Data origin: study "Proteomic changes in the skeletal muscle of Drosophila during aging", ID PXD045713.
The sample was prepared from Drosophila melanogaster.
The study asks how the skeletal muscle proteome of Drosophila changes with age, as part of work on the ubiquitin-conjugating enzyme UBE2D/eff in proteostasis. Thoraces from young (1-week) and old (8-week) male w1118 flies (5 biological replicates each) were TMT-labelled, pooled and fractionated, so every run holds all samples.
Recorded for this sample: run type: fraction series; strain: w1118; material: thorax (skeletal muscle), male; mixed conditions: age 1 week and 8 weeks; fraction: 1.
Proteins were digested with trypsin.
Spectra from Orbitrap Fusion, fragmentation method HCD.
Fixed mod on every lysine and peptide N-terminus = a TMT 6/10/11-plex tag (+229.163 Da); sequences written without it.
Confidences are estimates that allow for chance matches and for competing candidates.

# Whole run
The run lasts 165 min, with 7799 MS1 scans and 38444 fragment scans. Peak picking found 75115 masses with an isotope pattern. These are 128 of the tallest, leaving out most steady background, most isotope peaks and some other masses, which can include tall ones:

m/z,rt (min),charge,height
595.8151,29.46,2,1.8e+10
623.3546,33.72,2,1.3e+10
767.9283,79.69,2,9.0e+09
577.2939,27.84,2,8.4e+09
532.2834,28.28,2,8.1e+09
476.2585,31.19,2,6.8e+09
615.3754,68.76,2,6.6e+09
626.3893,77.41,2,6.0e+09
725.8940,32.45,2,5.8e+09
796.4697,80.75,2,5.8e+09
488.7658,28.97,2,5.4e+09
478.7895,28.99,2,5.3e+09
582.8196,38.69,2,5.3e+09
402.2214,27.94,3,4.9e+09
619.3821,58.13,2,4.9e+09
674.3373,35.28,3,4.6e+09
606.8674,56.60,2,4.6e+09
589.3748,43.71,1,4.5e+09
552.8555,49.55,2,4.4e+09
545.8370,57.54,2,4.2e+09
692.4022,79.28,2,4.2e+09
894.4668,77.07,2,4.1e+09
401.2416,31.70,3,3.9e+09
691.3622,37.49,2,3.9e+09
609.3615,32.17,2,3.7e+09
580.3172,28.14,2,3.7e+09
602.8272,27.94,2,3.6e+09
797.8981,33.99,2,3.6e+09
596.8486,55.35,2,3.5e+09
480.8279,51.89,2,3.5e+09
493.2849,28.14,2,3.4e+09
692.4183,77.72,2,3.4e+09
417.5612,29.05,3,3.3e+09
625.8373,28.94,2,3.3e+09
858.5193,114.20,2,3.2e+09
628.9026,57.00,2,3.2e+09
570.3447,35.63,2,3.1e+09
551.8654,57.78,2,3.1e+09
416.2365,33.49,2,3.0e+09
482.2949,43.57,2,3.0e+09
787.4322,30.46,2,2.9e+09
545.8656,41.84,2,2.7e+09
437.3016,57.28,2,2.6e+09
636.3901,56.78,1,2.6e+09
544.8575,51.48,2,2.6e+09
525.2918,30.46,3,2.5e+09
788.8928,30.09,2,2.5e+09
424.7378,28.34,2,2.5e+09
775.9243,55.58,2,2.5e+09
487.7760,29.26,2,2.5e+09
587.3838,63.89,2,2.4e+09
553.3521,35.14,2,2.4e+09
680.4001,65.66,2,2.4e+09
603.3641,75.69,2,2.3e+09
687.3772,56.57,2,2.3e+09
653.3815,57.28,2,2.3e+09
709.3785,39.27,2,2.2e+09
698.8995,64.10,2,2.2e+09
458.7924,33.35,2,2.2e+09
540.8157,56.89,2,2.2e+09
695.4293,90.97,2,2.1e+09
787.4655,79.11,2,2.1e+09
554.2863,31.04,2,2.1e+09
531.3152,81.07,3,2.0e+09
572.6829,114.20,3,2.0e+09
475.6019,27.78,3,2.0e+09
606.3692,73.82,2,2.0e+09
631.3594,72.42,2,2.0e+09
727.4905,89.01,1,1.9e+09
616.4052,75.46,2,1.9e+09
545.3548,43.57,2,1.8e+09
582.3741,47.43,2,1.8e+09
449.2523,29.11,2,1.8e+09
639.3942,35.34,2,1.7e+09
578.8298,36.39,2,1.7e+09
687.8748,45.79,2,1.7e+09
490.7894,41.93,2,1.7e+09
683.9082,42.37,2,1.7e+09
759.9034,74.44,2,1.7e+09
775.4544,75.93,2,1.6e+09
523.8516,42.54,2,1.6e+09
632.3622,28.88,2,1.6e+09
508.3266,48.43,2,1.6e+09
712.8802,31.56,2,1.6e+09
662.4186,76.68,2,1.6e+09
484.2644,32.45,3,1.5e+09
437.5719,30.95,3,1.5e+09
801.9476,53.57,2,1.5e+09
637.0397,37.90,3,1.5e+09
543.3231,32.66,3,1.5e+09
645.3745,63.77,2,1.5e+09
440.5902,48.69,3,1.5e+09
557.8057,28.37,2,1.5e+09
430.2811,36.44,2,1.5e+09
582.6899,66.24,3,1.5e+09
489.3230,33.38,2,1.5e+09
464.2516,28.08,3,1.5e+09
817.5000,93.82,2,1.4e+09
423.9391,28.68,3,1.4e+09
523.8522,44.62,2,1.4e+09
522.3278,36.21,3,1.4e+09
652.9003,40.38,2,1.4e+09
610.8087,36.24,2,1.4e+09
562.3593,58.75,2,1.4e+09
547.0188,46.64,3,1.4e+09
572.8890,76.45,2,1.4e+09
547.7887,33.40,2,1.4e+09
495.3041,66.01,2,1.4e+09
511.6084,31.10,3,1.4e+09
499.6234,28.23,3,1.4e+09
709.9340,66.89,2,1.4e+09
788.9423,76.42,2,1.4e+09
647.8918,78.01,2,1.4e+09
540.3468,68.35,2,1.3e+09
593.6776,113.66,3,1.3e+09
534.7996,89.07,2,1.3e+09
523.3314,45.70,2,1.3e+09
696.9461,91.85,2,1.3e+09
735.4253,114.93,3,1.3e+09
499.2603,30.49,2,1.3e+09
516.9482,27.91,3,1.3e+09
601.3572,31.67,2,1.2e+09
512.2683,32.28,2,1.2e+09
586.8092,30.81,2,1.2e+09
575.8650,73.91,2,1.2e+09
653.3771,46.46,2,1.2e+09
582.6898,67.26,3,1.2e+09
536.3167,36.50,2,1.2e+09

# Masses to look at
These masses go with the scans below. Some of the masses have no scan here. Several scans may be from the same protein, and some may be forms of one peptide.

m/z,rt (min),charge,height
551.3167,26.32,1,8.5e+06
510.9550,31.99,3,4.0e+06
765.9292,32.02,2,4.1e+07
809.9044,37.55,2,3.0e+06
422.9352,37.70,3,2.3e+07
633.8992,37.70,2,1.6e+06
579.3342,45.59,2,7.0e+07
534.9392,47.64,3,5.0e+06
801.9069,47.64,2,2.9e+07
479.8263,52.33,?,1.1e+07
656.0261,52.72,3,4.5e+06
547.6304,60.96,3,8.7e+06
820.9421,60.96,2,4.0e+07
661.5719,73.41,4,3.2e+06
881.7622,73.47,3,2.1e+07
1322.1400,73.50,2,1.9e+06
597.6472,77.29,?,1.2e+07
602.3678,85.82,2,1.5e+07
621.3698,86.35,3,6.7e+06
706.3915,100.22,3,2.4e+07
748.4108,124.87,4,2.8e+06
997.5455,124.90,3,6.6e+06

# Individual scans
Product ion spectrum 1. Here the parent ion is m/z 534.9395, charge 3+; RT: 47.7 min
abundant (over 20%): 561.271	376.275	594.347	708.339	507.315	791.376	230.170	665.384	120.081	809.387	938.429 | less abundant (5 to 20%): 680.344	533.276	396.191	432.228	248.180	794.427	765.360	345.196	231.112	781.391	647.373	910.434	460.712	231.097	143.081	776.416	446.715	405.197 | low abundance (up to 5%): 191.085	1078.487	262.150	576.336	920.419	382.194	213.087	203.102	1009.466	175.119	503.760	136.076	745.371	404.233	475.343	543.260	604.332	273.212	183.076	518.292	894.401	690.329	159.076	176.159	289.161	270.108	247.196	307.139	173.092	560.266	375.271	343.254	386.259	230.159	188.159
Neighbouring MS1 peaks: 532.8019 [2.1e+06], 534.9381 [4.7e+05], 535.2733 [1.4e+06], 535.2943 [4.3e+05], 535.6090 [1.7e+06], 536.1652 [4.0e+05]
Proposed sequence: DSEFTEASMK
Assignment confidence: 99%
From: Probable cytochrome P450 12a5, mitochondrial (Cyp12a5, Q9VE01)
Fragment annotation: 376.28 = y1, 507.32 = y2, 594.35 = y3, 665.38 = y4, 794.43 = y5, 345.20 = b1, 432.23 = b2, 561.27 = b3, 708.34 = b4, 809.39 = b5, 938.43 = b6, 1009.47 = b7, 576.34 = y3-H2O, 289.16 = y3-NH3 2+, 647.37 = y4-H2O, 776.42 = y5-H2O, 543.26 = b3-H2O, 690.33 = b4-H2O, 791.38 = b5-H2O, 920.42 = b6-H2O, 1078.49 = b8-H2O, 404.23 = a2, 533.28 = a3, 680.34 = a4, 781.39 = a5, 910.43 = a6, 159.08 = int AS, 203.10 = int TE-CO, 213.09 = int TE-H2O, 231.10 = int TE, 120.08 = imm(F), 230.17 = cleaved tag

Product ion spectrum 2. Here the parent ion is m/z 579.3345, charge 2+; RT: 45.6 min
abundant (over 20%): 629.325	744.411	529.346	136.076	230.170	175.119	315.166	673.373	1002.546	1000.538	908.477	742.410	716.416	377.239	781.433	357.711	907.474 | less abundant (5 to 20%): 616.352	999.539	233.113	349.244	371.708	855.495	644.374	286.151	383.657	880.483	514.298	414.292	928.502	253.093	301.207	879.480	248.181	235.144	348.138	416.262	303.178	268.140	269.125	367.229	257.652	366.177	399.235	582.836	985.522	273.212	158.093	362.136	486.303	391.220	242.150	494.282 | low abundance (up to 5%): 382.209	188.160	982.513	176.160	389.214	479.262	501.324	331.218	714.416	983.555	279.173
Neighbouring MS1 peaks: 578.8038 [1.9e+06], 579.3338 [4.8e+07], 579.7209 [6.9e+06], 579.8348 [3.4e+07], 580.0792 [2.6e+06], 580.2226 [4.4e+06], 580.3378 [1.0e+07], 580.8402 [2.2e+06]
Proposed sequence: FHDILQR
Assignment confidence: 99%
From: Casein kinase II subunit alpha (CkIIalpha, P08181)
Fragment annotation: 175.12 = y1, 303.18 = y2, 416.26 = y3, 529.35 = y4, 644.37 = y5, 781.43 = y6, 391.22 = y6 2+, 377.24 = b1, 514.30 = b2, 629.33 = b3, 742.41 = b4, 371.71 = b4 2+, 855.50 = b5, 983.56 = b6, 158.09 = y1-NH3, 286.15 = y2-NH3, 399.24 = y3-NH3, 349.24 = a1, 486.30 = a2, 714.42 = a4, 366.18 = int HDI, 479.26 = int HDIL, 230.17 = cleaved tag

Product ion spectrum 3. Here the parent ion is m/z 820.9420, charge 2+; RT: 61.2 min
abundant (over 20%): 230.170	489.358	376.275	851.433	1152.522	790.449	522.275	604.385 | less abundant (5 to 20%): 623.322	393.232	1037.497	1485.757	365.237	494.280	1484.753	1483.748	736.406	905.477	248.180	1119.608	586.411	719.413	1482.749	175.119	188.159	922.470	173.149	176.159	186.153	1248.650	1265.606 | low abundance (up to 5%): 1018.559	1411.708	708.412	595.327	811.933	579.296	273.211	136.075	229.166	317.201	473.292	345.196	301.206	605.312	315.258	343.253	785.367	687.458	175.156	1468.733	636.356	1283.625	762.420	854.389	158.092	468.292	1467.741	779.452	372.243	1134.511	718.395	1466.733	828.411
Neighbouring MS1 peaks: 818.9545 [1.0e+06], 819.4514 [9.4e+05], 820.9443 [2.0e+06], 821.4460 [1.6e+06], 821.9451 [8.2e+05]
Proposed sequence: YETLDADDIK
Assignment confidence: 99%
From: ATP-dependent zinc metalloprotease YME1L (YME1L, F3YDF1)
Fragment annotation: 376.28 = y1, 489.36 = y2, 604.39 = y3, 719.41 = y4, 790.45 = y5, 905.48 = y6, 1018.56 = y7, 1119.61 = y8, 1248.65 = y9, 393.23 = b1, 522.28 = b2, 623.32 = b3, 736.41 = b4, 851.43 = b5, 922.47 = b6, 1037.50 = b7, 1152.52 = b8, 1265.61 = b9, 605.31 = b3-H2O, 718.40 = b4-H2O, 1134.51 = b8-H2O, 365.24 = a1, 494.28 = a2, 595.33 = a3, 708.41 = a4, 811.93 = precursor-H2O 2+, 136.08 = imm(Y), 230.17 = cleaved tag

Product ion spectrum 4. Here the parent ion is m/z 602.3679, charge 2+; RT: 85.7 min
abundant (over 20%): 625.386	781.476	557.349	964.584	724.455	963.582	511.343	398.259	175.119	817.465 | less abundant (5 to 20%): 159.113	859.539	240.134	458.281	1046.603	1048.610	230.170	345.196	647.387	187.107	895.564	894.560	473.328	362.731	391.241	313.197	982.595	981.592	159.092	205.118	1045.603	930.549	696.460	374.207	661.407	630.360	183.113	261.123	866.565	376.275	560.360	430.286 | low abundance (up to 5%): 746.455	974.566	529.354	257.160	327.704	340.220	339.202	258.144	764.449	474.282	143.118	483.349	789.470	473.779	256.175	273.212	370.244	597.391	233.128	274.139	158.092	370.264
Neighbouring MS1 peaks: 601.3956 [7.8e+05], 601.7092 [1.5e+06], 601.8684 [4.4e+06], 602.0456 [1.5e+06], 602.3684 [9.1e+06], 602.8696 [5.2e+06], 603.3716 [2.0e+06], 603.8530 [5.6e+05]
Proposed sequence: DLVPYLVR
Assignment confidence: 99%
From: GEO08248p1 (Orcokinin, Q9W1F8)
Fragment annotation: 175.12 = y1, 647.39 = y5, 746.46 = y6, 859.54 = y7, 345.20 = b1, 458.28 = b2, 557.35 = b3, 817.47 = b5, 930.55 = b6, 158.09 = y1-NH3, 256.18 = y2-H2O, 257.16 = y2-NH3, 370.24 = y3-NH3, 630.36 = y5-NH3, 430.29 = a2, 529.35 = a3, 789.47 = a5, 374.21 = int PYL, 230.17 = cleaved tag

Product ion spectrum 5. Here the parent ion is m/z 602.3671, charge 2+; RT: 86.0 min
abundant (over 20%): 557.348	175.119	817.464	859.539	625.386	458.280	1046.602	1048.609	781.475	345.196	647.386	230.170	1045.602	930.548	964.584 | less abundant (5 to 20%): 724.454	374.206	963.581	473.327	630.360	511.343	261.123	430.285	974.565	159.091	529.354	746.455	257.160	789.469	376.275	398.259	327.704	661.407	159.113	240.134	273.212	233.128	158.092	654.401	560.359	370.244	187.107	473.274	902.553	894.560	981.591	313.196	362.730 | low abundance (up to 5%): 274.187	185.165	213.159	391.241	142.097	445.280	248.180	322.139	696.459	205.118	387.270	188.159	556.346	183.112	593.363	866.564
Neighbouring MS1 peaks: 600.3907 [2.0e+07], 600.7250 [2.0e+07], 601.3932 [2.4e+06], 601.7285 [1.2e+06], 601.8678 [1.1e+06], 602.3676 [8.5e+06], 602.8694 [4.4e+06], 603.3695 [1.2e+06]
Same precursor as scan 4 and at about the same time. Shared peaks include that scan's b2, b3, b5, b6, y1, y5, y6 and y7.
Proposed sequence: DLVPYLVR
Assignment confidence: 99%
From: GEO08248p1 (Orcokinin, Q9W1F8)
Fragment annotation: 175.12 = y1, 274.19 = y2, 387.27 = y3, 647.39 = y5, 746.46 = y6, 859.54 = y7, 345.20 = b1, 458.28 = b2, 557.35 = b3, 654.40 = b4, 817.46 = b5, 930.55 = b6, 158.09 = y1-NH3, 257.16 = y2-NH3, 370.24 = y3-NH3, 630.36 = y5-NH3, 430.29 = a2, 529.35 = a3, 789.47 = a5, 902.55 = a6, 593.36 = precursor-H2O 2+, 185.17 = int LV-CO, 213.16 = int LV, 233.13 = int PY-CO, 261.12 = int PY, 374.21 = int PYL, 473.27 = int LVPY, 230.17 = cleaved tag

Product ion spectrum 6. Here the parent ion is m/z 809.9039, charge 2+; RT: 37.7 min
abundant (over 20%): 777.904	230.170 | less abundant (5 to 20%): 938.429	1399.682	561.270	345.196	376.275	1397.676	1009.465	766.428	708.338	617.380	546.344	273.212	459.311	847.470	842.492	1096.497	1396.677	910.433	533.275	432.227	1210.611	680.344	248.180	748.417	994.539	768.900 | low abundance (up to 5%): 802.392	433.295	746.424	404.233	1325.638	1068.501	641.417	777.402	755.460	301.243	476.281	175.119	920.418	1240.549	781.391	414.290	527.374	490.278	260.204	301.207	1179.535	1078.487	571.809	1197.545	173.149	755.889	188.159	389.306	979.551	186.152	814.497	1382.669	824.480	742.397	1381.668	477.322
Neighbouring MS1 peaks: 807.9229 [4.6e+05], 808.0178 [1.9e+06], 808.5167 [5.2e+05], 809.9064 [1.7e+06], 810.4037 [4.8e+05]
Compared with scan 1, the neutral mass is about 16.00 Da heavier. The peaks in common include scan 1's b1, b2, b3, b4, b6, b7 and y1.
Proposed sequence: DSEFTEASM[+15.9949]K
Assignment confidence: 99%
From: Probable cytochrome P450 12a5, mitochondrial (Cyp12a5, Q9VE01)
Fragment annotation: 376.28 = y1, 345.20 = b1, 432.23 = b2, 561.27 = b3, 708.34 = b4, 938.43 = b6, 1009.47 = b7, 1096.50 = b8, 459.31 = y2-CH4SO, 546.34 = y3-CH4SO, 617.38 = y4-CH4SO, 746.42 = y5-CH4SO, 847.47 = y6-CH4SO, 994.54 = y7-CH4SO, 1210.61 = y9-CH4SO, 920.42 = b6-H2O, 1078.49 = b8-H2O, 1179.54 = b9-CH4SO, 404.23 = a2, 533.28 = a3, 680.34 = a4, 910.43 = a6, 1068.50 = a8, 777.90 = precursor-CH4SO 2+, 230.17 = cleaved tag

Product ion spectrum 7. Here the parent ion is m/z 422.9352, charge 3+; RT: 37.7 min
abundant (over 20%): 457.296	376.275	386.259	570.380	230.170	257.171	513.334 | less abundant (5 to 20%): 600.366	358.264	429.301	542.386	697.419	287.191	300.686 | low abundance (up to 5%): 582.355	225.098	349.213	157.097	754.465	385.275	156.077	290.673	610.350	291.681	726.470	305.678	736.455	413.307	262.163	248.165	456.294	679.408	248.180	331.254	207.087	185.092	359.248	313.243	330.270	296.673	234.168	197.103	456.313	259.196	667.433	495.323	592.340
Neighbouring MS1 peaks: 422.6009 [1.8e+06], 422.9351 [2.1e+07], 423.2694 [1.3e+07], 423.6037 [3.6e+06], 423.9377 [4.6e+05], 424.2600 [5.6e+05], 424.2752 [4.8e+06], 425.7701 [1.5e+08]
Proposed sequence: GVALPSHK
Assignment confidence: 99%
From: Venom dipeptidyl peptidase 4 (ome, A2RVG6)
Fragment annotation: 376.28 = y1, 513.33 = y2, 257.17 = y2 2+, 600.37 = y3, 300.69 = y3 2+, 697.42 = y4, 349.21 = y4 2+, 287.19 = b1, 386.26 = b2, 457.30 = b3, 570.38 = b4, 667.43 = b5, 754.47 = b6, 359.25 = y1-NH3, 495.32 = y2-H2O, 582.36 = y3-H2O, 291.68 = y3-H2O 2+, 679.41 = y4-H2O, 736.46 = b6-H2O, 259.20 = a1, 358.26 = a2, 429.30 = a3, 542.39 = a4, 726.47 = a6, 157.10 = int PS-CO, 185.09 = int PS, 197.10 = int SH-CO, 207.09 = int SH-H2O, 225.10 = int SH, 230.17 = cleaved tag

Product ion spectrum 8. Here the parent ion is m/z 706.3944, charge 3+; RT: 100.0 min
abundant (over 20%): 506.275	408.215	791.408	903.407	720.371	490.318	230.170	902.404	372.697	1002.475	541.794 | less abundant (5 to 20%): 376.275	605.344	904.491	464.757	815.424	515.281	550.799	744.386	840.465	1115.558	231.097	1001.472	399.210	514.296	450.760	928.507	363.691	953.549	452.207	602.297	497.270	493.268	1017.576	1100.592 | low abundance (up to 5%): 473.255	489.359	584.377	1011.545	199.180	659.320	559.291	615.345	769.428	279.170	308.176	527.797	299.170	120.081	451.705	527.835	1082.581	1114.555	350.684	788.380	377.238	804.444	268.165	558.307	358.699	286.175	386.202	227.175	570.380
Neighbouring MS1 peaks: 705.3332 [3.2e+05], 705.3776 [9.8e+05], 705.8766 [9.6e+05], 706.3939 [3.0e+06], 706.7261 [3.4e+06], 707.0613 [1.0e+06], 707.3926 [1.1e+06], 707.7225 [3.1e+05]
Proposed sequence: FHTEALTALLADDNK
Assignment confidence: 99%
From: Eukaryotic peptide chain release factor subunit 1 (eRF1, Q9VPH7)
Fragment annotation: 376.28 = y1, 490.32 = y2, 605.34 = y3, 720.37 = y4, 791.41 = y5, 904.49 = y6, 1017.58 = y7, 377.24 = b1, 514.30 = b2, 615.35 = b3, 308.18 = b3 2+, 744.39 = b4, 372.70 = b4 2+, 815.42 = b5, 408.22 = b5 2+, 928.51 = b6, 464.76 = b6 2+, 515.28 = b7 2+, 1100.59 = b8, 550.80 = b8 2+, 299.17 = b3-H2O 2+, 363.69 = b4-H2O 2+, 399.21 = b5-H2O 2+, 1011.55 = b7-H2O, 506.28 = b7-H2O 2+, 1082.58 = b8-H2O, 541.79 = b8-H2O 2+, 199.18 = int LL-CO, 227.18 = int LL, 231.10 = int TE, 268.17 = int ALT-H2O, 286.18 = int ALT, 120.08 = imm(F), 230.17 = cleaved tag

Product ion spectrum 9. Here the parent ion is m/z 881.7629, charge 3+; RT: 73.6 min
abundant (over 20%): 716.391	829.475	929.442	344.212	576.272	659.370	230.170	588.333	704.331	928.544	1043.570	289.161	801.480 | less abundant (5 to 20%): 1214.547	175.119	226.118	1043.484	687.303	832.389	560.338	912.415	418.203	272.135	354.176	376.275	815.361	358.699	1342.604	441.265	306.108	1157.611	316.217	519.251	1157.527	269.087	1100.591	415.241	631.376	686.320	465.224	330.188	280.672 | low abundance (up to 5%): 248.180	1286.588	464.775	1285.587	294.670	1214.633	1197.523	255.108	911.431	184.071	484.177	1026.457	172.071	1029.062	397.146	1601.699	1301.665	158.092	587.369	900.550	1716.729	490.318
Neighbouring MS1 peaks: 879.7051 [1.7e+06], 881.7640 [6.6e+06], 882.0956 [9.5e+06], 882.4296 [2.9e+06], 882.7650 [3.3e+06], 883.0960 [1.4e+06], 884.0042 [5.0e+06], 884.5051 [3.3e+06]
Proposed sequence: NPFAGLVDGGGSGAGNNPQQGTENR
Assignment confidence: 99%
From: Ubiquilin-like protein (Ubqn, Q9VWD9)
Fragment annotation: 175.12 = y1, 289.16 = y2, 418.20 = y3, 519.25 = y4, 576.27 = y5, 704.33 = y6, 832.39 = y7, 929.44 = y8, 465.22 = y8 2+, 1043.48 = y9, 1157.53 = y10, 1214.55 = y11, 1285.59 = y12, 1342.60 = y13, 344.21 = b1, 441.27 = b2, 588.33 = b3, 659.37 = b4, 716.39 = b5, 829.48 = b6, 928.54 = b7, 1043.57 = b8, 1100.59 = b9, 1157.61 = b10, 1214.63 = b11, 1301.67 = b12, 158.09 = y1-NH3, 272.14 = y2-NH3, 686.32 = y6-H2O, 687.30 = y6-NH3, 815.36 = y7-NH3, 911.43 = y8-H2O, 912.42 = y8-NH3, 1026.46 = y9-NH3, 1197.52 = y11-NH3, 316.22 = a1, 560.34 = a3, 631.38 = a4, 801.48 = a6, 900.55 = a7, 172.07 = int GN, 226.12 = int PQ, 354.18 = int PQQ, 230.17 = cleaved tag, 1286.59 = y12 13C

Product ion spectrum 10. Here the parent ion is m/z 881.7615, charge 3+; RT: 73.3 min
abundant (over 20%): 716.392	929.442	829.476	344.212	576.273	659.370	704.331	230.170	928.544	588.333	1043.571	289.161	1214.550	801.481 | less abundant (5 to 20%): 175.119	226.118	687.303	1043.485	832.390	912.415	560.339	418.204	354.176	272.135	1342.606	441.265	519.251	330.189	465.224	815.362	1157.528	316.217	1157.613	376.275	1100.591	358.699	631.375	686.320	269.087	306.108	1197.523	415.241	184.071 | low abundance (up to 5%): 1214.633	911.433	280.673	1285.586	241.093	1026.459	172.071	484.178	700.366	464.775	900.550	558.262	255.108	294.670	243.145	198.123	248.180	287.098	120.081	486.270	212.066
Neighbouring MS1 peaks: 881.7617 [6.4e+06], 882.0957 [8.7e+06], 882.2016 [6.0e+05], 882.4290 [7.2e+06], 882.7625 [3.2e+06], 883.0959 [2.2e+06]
The same precursor as scan 9 and at about the same time. Recurring here: that scan's y7, y8, y8 2+, y9, y10, y11, y12 and y13.
Proposed sequence: NPFAGLVDGGGSGAGNNPQQGTENR
Assignment confidence: 99%
From: Ubiquilin-like protein (Ubqn, Q9VWD9)
Fragment annotation: 175.12 = y1, 289.16 = y2, 418.20 = y3, 519.25 = y4, 576.27 = y5, 704.33 = y6, 832.39 = y7, 929.44 = y8, 465.22 = y8 2+, 1043.49 = y9, 1157.53 = y10, 1214.55 = y11, 1285.59 = y12, 1342.61 = y13, 344.21 = b1, 441.27 = b2, 588.33 = b3, 659.37 = b4, 716.39 = b5, 829.48 = b6, 928.54 = b7, 1043.57 = b8, 1100.59 = b9, 1157.61 = b10, 1214.63 = b11, 272.14 = y2-NH3, 558.26 = y5-H2O, 686.32 = y6-H2O, 687.30 = y6-NH3, 815.36 = y7-NH3, 911.43 = y8-H2O, 912.42 = y8-NH3, 1026.46 = y9-NH3, 1197.52 = y11-NH3, 316.22 = a1, 560.34 = a3, 631.38 = a4, 801.48 = a6, 900.55 = a7, 172.07 = int GN, 198.12 = int PQ-CO, 226.12 = int PQ, 287.10 = int DGGG, 354.18 = int PQQ, 486.27 = int PFAGL, 120.08 = imm(F), 230.17 = cleaved tag

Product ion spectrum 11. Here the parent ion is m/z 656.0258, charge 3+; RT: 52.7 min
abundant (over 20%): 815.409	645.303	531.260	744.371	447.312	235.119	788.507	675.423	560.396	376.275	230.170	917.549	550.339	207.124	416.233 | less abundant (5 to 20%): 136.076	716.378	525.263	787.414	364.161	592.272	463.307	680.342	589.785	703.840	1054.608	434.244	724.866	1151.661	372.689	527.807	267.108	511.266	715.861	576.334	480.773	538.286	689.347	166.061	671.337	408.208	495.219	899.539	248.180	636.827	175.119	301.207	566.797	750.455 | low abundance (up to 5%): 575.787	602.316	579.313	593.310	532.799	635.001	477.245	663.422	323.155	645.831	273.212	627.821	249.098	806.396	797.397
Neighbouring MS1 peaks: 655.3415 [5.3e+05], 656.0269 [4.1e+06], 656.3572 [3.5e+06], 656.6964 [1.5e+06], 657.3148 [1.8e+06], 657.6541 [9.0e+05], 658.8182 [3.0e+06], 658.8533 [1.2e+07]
Proposed sequence: ADDNVAPHELDIAK
Assignment confidence: 99%
From: MIP03207p (CT39356, Q9VG88)
Fragment annotation: 376.28 = y1, 447.31 = y2, 560.40 = y3, 675.42 = y4, 788.51 = y5, 917.55 = y6, 1054.61 = y7, 527.81 = y7 2+, 1151.66 = y8, 576.33 = y8 2+, 301.21 = b1, 416.23 = b2, 531.26 = b3, 645.30 = b4, 744.37 = b5, 815.41 = b6, 525.26 = b8 2+, 589.79 = b9 2+, 703.84 = b11 2+, 899.54 = y6-H2O, 797.40 = b6-H2O, 273.21 = a1, 716.38 = a5, 787.41 = a6, 207.12 = int PH-CO, 235.12 = int PH, 249.10 = int HE-H2O, 267.11 = int HE, 364.16 = int PHE, 477.25 = int PHEL, 495.22 = int HELD, 592.27 = int PHELD, 230.17 = cleaved tag

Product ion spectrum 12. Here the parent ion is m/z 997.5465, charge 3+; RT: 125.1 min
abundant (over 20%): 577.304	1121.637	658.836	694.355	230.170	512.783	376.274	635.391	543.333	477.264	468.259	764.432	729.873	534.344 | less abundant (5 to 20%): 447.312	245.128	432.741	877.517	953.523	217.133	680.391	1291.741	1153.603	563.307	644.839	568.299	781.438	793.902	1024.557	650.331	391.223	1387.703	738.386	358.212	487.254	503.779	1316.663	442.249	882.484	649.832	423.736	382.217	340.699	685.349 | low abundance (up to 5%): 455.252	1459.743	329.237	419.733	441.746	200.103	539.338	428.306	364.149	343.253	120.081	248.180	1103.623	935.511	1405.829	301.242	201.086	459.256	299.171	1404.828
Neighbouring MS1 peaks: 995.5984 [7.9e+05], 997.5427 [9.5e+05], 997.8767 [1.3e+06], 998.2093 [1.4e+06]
Proposed sequence: VVDHTTAAEYAAQLGIPFLETSAK
Assignment confidence: 99%
From: FI01544p (Rab1, O18332)
Fragment annotation: 376.27 = y1, 447.31 = y2, 534.34 = y3, 635.39 = y4, 764.43 = y5, 877.52 = y6, 1121.64 = y8, 1291.74 = y10, 1404.83 = y11, 329.24 = b1, 428.31 = b2, 543.33 = b3, 680.39 = b4, 340.70 = b4 2+, 781.44 = b5, 391.22 = b5 2+, 882.48 = b6, 441.75 = b6 2+, 953.52 = b7, 477.26 = b7 2+, 1024.56 = b8, 512.78 = b8 2+, 1153.60 = b9, 577.30 = b9 2+, 1316.66 = b10, 658.84 = b10 2+, 1387.70 = b11, 694.36 = b11 2+, 729.87 = b12 2+, 793.90 = b13 2+, 1103.62 = y8-H2O, 382.22 = b5-H2O 2+, 432.74 = b6-H2O 2+, 468.26 = b7-H2O 2+, 503.78 = b8-H2O 2+, 568.30 = b9-H2O 2+, 649.83 = b10-H2O 2+, 685.35 = b11-H2O 2+, 301.24 = a1, 200.10 = int AQ, 201.09 = int AE, 217.13 = int PF-CO, 245.13 = int PF, 299.17 = int QLG, 358.21 = int IPF, 364.15 = int AEY, 487.25 = int PFLE, 120.08 = imm(F), 230.17 = cleaved tag, 650.33 = b10-H2O 2+ 13C, 1405.83 = y11 13C

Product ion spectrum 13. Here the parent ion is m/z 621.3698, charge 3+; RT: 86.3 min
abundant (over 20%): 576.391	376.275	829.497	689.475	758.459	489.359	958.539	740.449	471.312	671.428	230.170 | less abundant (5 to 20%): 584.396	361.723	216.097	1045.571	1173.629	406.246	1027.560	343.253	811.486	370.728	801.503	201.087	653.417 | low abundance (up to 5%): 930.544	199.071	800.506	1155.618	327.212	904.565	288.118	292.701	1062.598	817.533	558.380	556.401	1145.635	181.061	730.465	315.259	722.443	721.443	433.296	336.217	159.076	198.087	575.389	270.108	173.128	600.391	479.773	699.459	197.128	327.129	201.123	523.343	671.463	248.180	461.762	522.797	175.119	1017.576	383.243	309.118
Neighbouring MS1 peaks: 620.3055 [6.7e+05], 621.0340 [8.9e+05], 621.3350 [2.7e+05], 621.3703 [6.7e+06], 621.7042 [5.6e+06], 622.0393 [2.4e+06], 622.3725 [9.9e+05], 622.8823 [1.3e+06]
Proposed sequence: LQLSSAESQISLK
Assignment confidence: 99%
From: Huntingtin interacting protein 1 (Hip1, Q8MQJ8)
Fragment annotation: 376.28 = y1, 489.36 = y2, 576.39 = y3, 689.48 = y4, 817.53 = y5, 904.57 = y6, 343.25 = b1, 471.31 = b2, 584.40 = b3, 671.43 = b4, 758.46 = b5, 829.50 = b6, 958.54 = b7, 1045.57 = b8, 1173.63 = b9, 558.38 = y3-H2O, 671.46 = y4-H2O, 800.51 = y5-NH3, 653.42 = b4-H2O, 740.45 = b5-H2O, 811.49 = b6-H2O, 1027.56 = b8-H2O, 1155.62 = b9-H2O, 315.26 = a1, 556.40 = a3, 730.47 = a5, 801.50 = a6, 930.54 = a7, 1017.58 = a8, 1145.64 = a9, 159.08 = int SA, 173.13 = int LS-CO, 198.09 = int SQ-H2O, 201.09 = int AE, 201.12 = int LS, 216.10 = int SQ, 270.11 = int SAE-H2O, 288.12 = int SAE, 230.17 = cleaved tag

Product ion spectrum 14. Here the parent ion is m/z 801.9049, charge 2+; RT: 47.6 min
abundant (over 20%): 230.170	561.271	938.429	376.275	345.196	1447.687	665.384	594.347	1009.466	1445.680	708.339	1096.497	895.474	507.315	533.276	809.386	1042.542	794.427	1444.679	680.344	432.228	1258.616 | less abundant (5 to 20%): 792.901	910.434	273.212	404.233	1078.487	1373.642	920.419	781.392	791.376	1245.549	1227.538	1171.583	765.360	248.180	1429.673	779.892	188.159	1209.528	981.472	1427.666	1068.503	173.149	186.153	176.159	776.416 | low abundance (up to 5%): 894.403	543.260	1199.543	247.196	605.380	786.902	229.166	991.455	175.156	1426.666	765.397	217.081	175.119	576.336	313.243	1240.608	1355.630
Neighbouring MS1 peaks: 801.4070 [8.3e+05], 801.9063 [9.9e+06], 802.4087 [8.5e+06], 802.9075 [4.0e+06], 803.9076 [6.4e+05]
Same neutral mass as scan 1, in a different charge state and at about the same time. Shared peaks include that scan's b5, b6, b7, y1, y2, y3, y4 and y5.
Proposed sequence: DSEFTEASMK
Assignment confidence: 99%
From: Probable cytochrome P450 12a5, mitochondrial (Cyp12a5, Q9VE01)
Fragment annotation: 376.28 = y1, 507.32 = y2, 594.35 = y3, 665.38 = y4, 794.43 = y5, 895.47 = y6, 1042.54 = y7, 1171.58 = y8, 1258.62 = y9, 345.20 = b1, 432.23 = b2, 561.27 = b3, 708.34 = b4, 809.39 = b5, 938.43 = b6, 1009.47 = b7, 1096.50 = b8, 1227.54 = b9, 576.34 = y3-H2O, 776.42 = y5-H2O, 1240.61 = y9-H2O, 543.26 = b3-H2O, 791.38 = b5-H2O, 920.42 = b6-H2O, 991.46 = b7-H2O, 1078.49 = b8-H2O, 1209.53 = b9-H2O, 404.23 = a2, 533.28 = a3, 680.34 = a4, 781.39 = a5, 910.43 = a6, 981.47 = a7, 1068.50 = a8, 1199.54 = a9, 792.90 = precursor-H2O 2+, 217.08 = int SE, 230.17 = cleaved tag

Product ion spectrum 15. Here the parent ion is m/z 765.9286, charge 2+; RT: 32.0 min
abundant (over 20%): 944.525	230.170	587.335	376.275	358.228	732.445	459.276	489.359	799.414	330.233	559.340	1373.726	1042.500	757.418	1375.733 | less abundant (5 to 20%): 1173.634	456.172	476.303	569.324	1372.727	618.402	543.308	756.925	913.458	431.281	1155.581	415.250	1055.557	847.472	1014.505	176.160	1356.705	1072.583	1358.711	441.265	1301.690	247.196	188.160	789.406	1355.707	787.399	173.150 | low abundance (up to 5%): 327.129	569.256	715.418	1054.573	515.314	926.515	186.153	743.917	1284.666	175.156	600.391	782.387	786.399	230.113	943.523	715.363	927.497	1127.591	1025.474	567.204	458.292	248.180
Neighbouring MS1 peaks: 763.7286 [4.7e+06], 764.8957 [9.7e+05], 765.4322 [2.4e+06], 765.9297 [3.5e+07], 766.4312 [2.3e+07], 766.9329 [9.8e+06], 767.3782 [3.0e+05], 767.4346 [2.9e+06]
Proposed sequence: QTQPDNEIK
Assignment confidence: 99%
From: GDP-fucose protein O-fucosyltransferase 1 (O-fut1, Q9V6X7)
Fragment annotation: 376.28 = y1, 489.36 = y2, 618.40 = y3, 732.45 = y4, 847.47 = y5, 944.53 = y6, 1072.58 = y7, 1173.63 = y8, 358.23 = b1, 459.28 = b2, 587.34 = b3, 799.41 = b5, 913.46 = b6, 1042.50 = b7, 1155.58 = b8, 600.39 = y3-H2O, 715.42 = y4-NH3, 926.52 = y6-H2O, 927.50 = y6-NH3, 1054.57 = y7-H2O, 1055.56 = y7-NH3, 441.27 = b2-H2O, 569.32 = b3-H2O, 782.39 = b5-NH3, 1025.47 = b7-NH3, 330.23 = a1, 431.28 = a2, 559.34 = a3, 1014.51 = a7, 1127.59 = a8, 756.93 = precursor-H2O 2+, 757.42 = precursor-NH3 2+, 230.11 = int TQ, 327.13 = int PDN, 456.17 = int PDNE, 569.26 = int PDNEI, 230.17 = cleaved tag

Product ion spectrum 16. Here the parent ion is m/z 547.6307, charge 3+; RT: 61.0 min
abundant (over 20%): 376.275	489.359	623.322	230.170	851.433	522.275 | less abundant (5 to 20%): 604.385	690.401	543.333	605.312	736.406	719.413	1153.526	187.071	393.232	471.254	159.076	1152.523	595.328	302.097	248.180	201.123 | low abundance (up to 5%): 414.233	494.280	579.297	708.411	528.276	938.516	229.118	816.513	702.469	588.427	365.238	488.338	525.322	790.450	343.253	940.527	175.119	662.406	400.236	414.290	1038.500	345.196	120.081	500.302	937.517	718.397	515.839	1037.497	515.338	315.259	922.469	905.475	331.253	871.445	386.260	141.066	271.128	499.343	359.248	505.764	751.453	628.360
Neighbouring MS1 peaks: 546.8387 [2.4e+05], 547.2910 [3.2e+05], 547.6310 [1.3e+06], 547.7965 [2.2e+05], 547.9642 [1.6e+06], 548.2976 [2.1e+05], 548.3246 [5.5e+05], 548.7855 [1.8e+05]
The same neutral mass as scan 3, at another charge and at about the same time. Shared peaks include that scan's b7, b8, y1, y2, y3, y4, y5 and y6.
Proposed sequence: YETLDADDIK
Assignment confidence: 99%
From: ATP-dependent zinc metalloprotease YME1L (YME1L, F3YDF1)
Fragment annotation: 376.28 = y1, 489.36 = y2, 604.39 = y3, 719.41 = y4, 790.45 = y5, 905.48 = y6, 393.23 = b1, 522.28 = b2, 623.32 = b3, 736.41 = b4, 851.43 = b5, 922.47 = b6, 1037.50 = b7, 1152.52 = b8, 359.25 = y1-NH3, 605.31 = b3-H2O, 718.40 = b4-H2O, 365.24 = a1, 494.28 = a2, 595.33 = a3, 708.41 = a4, 159.08 = int DA-CO, 187.07 = int DA, 201.12 = int LD-CO, 229.12 = int LD, 302.10 = int DAD, 230.17 = cleaved tag, 1038.50 = b7 13C

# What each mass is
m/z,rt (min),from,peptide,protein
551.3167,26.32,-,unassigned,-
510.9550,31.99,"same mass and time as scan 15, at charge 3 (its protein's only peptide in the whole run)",QTQPDNEIK,O-fut1 (rests on one peptide)
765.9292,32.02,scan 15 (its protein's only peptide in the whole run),QTQPDNEIK,O-fut1 (rests on one peptide)
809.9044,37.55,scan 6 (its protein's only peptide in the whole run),DSEFTEASM[+15.9949]K,Cyp12a5 (rests on one peptide)
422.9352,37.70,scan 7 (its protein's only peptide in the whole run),GVALPSHK,ome (rests on one peptide)
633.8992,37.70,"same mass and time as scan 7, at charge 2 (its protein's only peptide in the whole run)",GVALPSHK,ome (rests on one peptide)
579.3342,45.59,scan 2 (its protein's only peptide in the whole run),FHDILQR,CkIIalpha (rests on one peptide)
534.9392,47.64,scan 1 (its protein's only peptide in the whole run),DSEFTEASMK,Cyp12a5 (rests on one peptide)
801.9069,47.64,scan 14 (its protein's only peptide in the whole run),DSEFTEASMK,Cyp12a5 (rests on one peptide)
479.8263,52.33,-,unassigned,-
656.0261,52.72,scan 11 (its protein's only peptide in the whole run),ADDNVAPHELDIAK,MIP03207p (Q9VG88) (rests on one peptide)
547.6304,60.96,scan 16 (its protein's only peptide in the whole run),YETLDADDIK,YME1L (rests on one peptide)
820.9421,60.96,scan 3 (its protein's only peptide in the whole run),YETLDADDIK,YME1L (rests on one peptide)
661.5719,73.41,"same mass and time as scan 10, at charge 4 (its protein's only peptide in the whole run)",NPFAGLVDGGGSGAGNNPQQGTENR,Ubqn (rests on one peptide)
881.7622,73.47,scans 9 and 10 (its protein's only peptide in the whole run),NPFAGLVDGGGSGAGNNPQQGTENR,Ubqn (rests on one peptide)
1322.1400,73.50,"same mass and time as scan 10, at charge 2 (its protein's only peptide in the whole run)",NPFAGLVDGGGSGAGNNPQQGTENR,Ubqn (rests on one peptide)
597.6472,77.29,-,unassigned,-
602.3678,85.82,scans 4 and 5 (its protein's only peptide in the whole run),DLVPYLVR,Orcokinin (rests on one peptide)
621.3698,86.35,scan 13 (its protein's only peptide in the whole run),LQLSSAESQISLK,Hip1 (rests on one peptide)
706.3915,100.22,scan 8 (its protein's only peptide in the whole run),FHTEALTALLADDNK,eRF1 (rests on one peptide)
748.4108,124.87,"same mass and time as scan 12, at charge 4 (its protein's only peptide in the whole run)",VVDHTTAAEYAAQLGIPFLETSAK,Rab1 (rests on one peptide)
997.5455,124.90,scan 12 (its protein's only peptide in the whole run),VVDHTTAAEYAAQLGIPFLETSAK,Rab1 (rests on one peptide)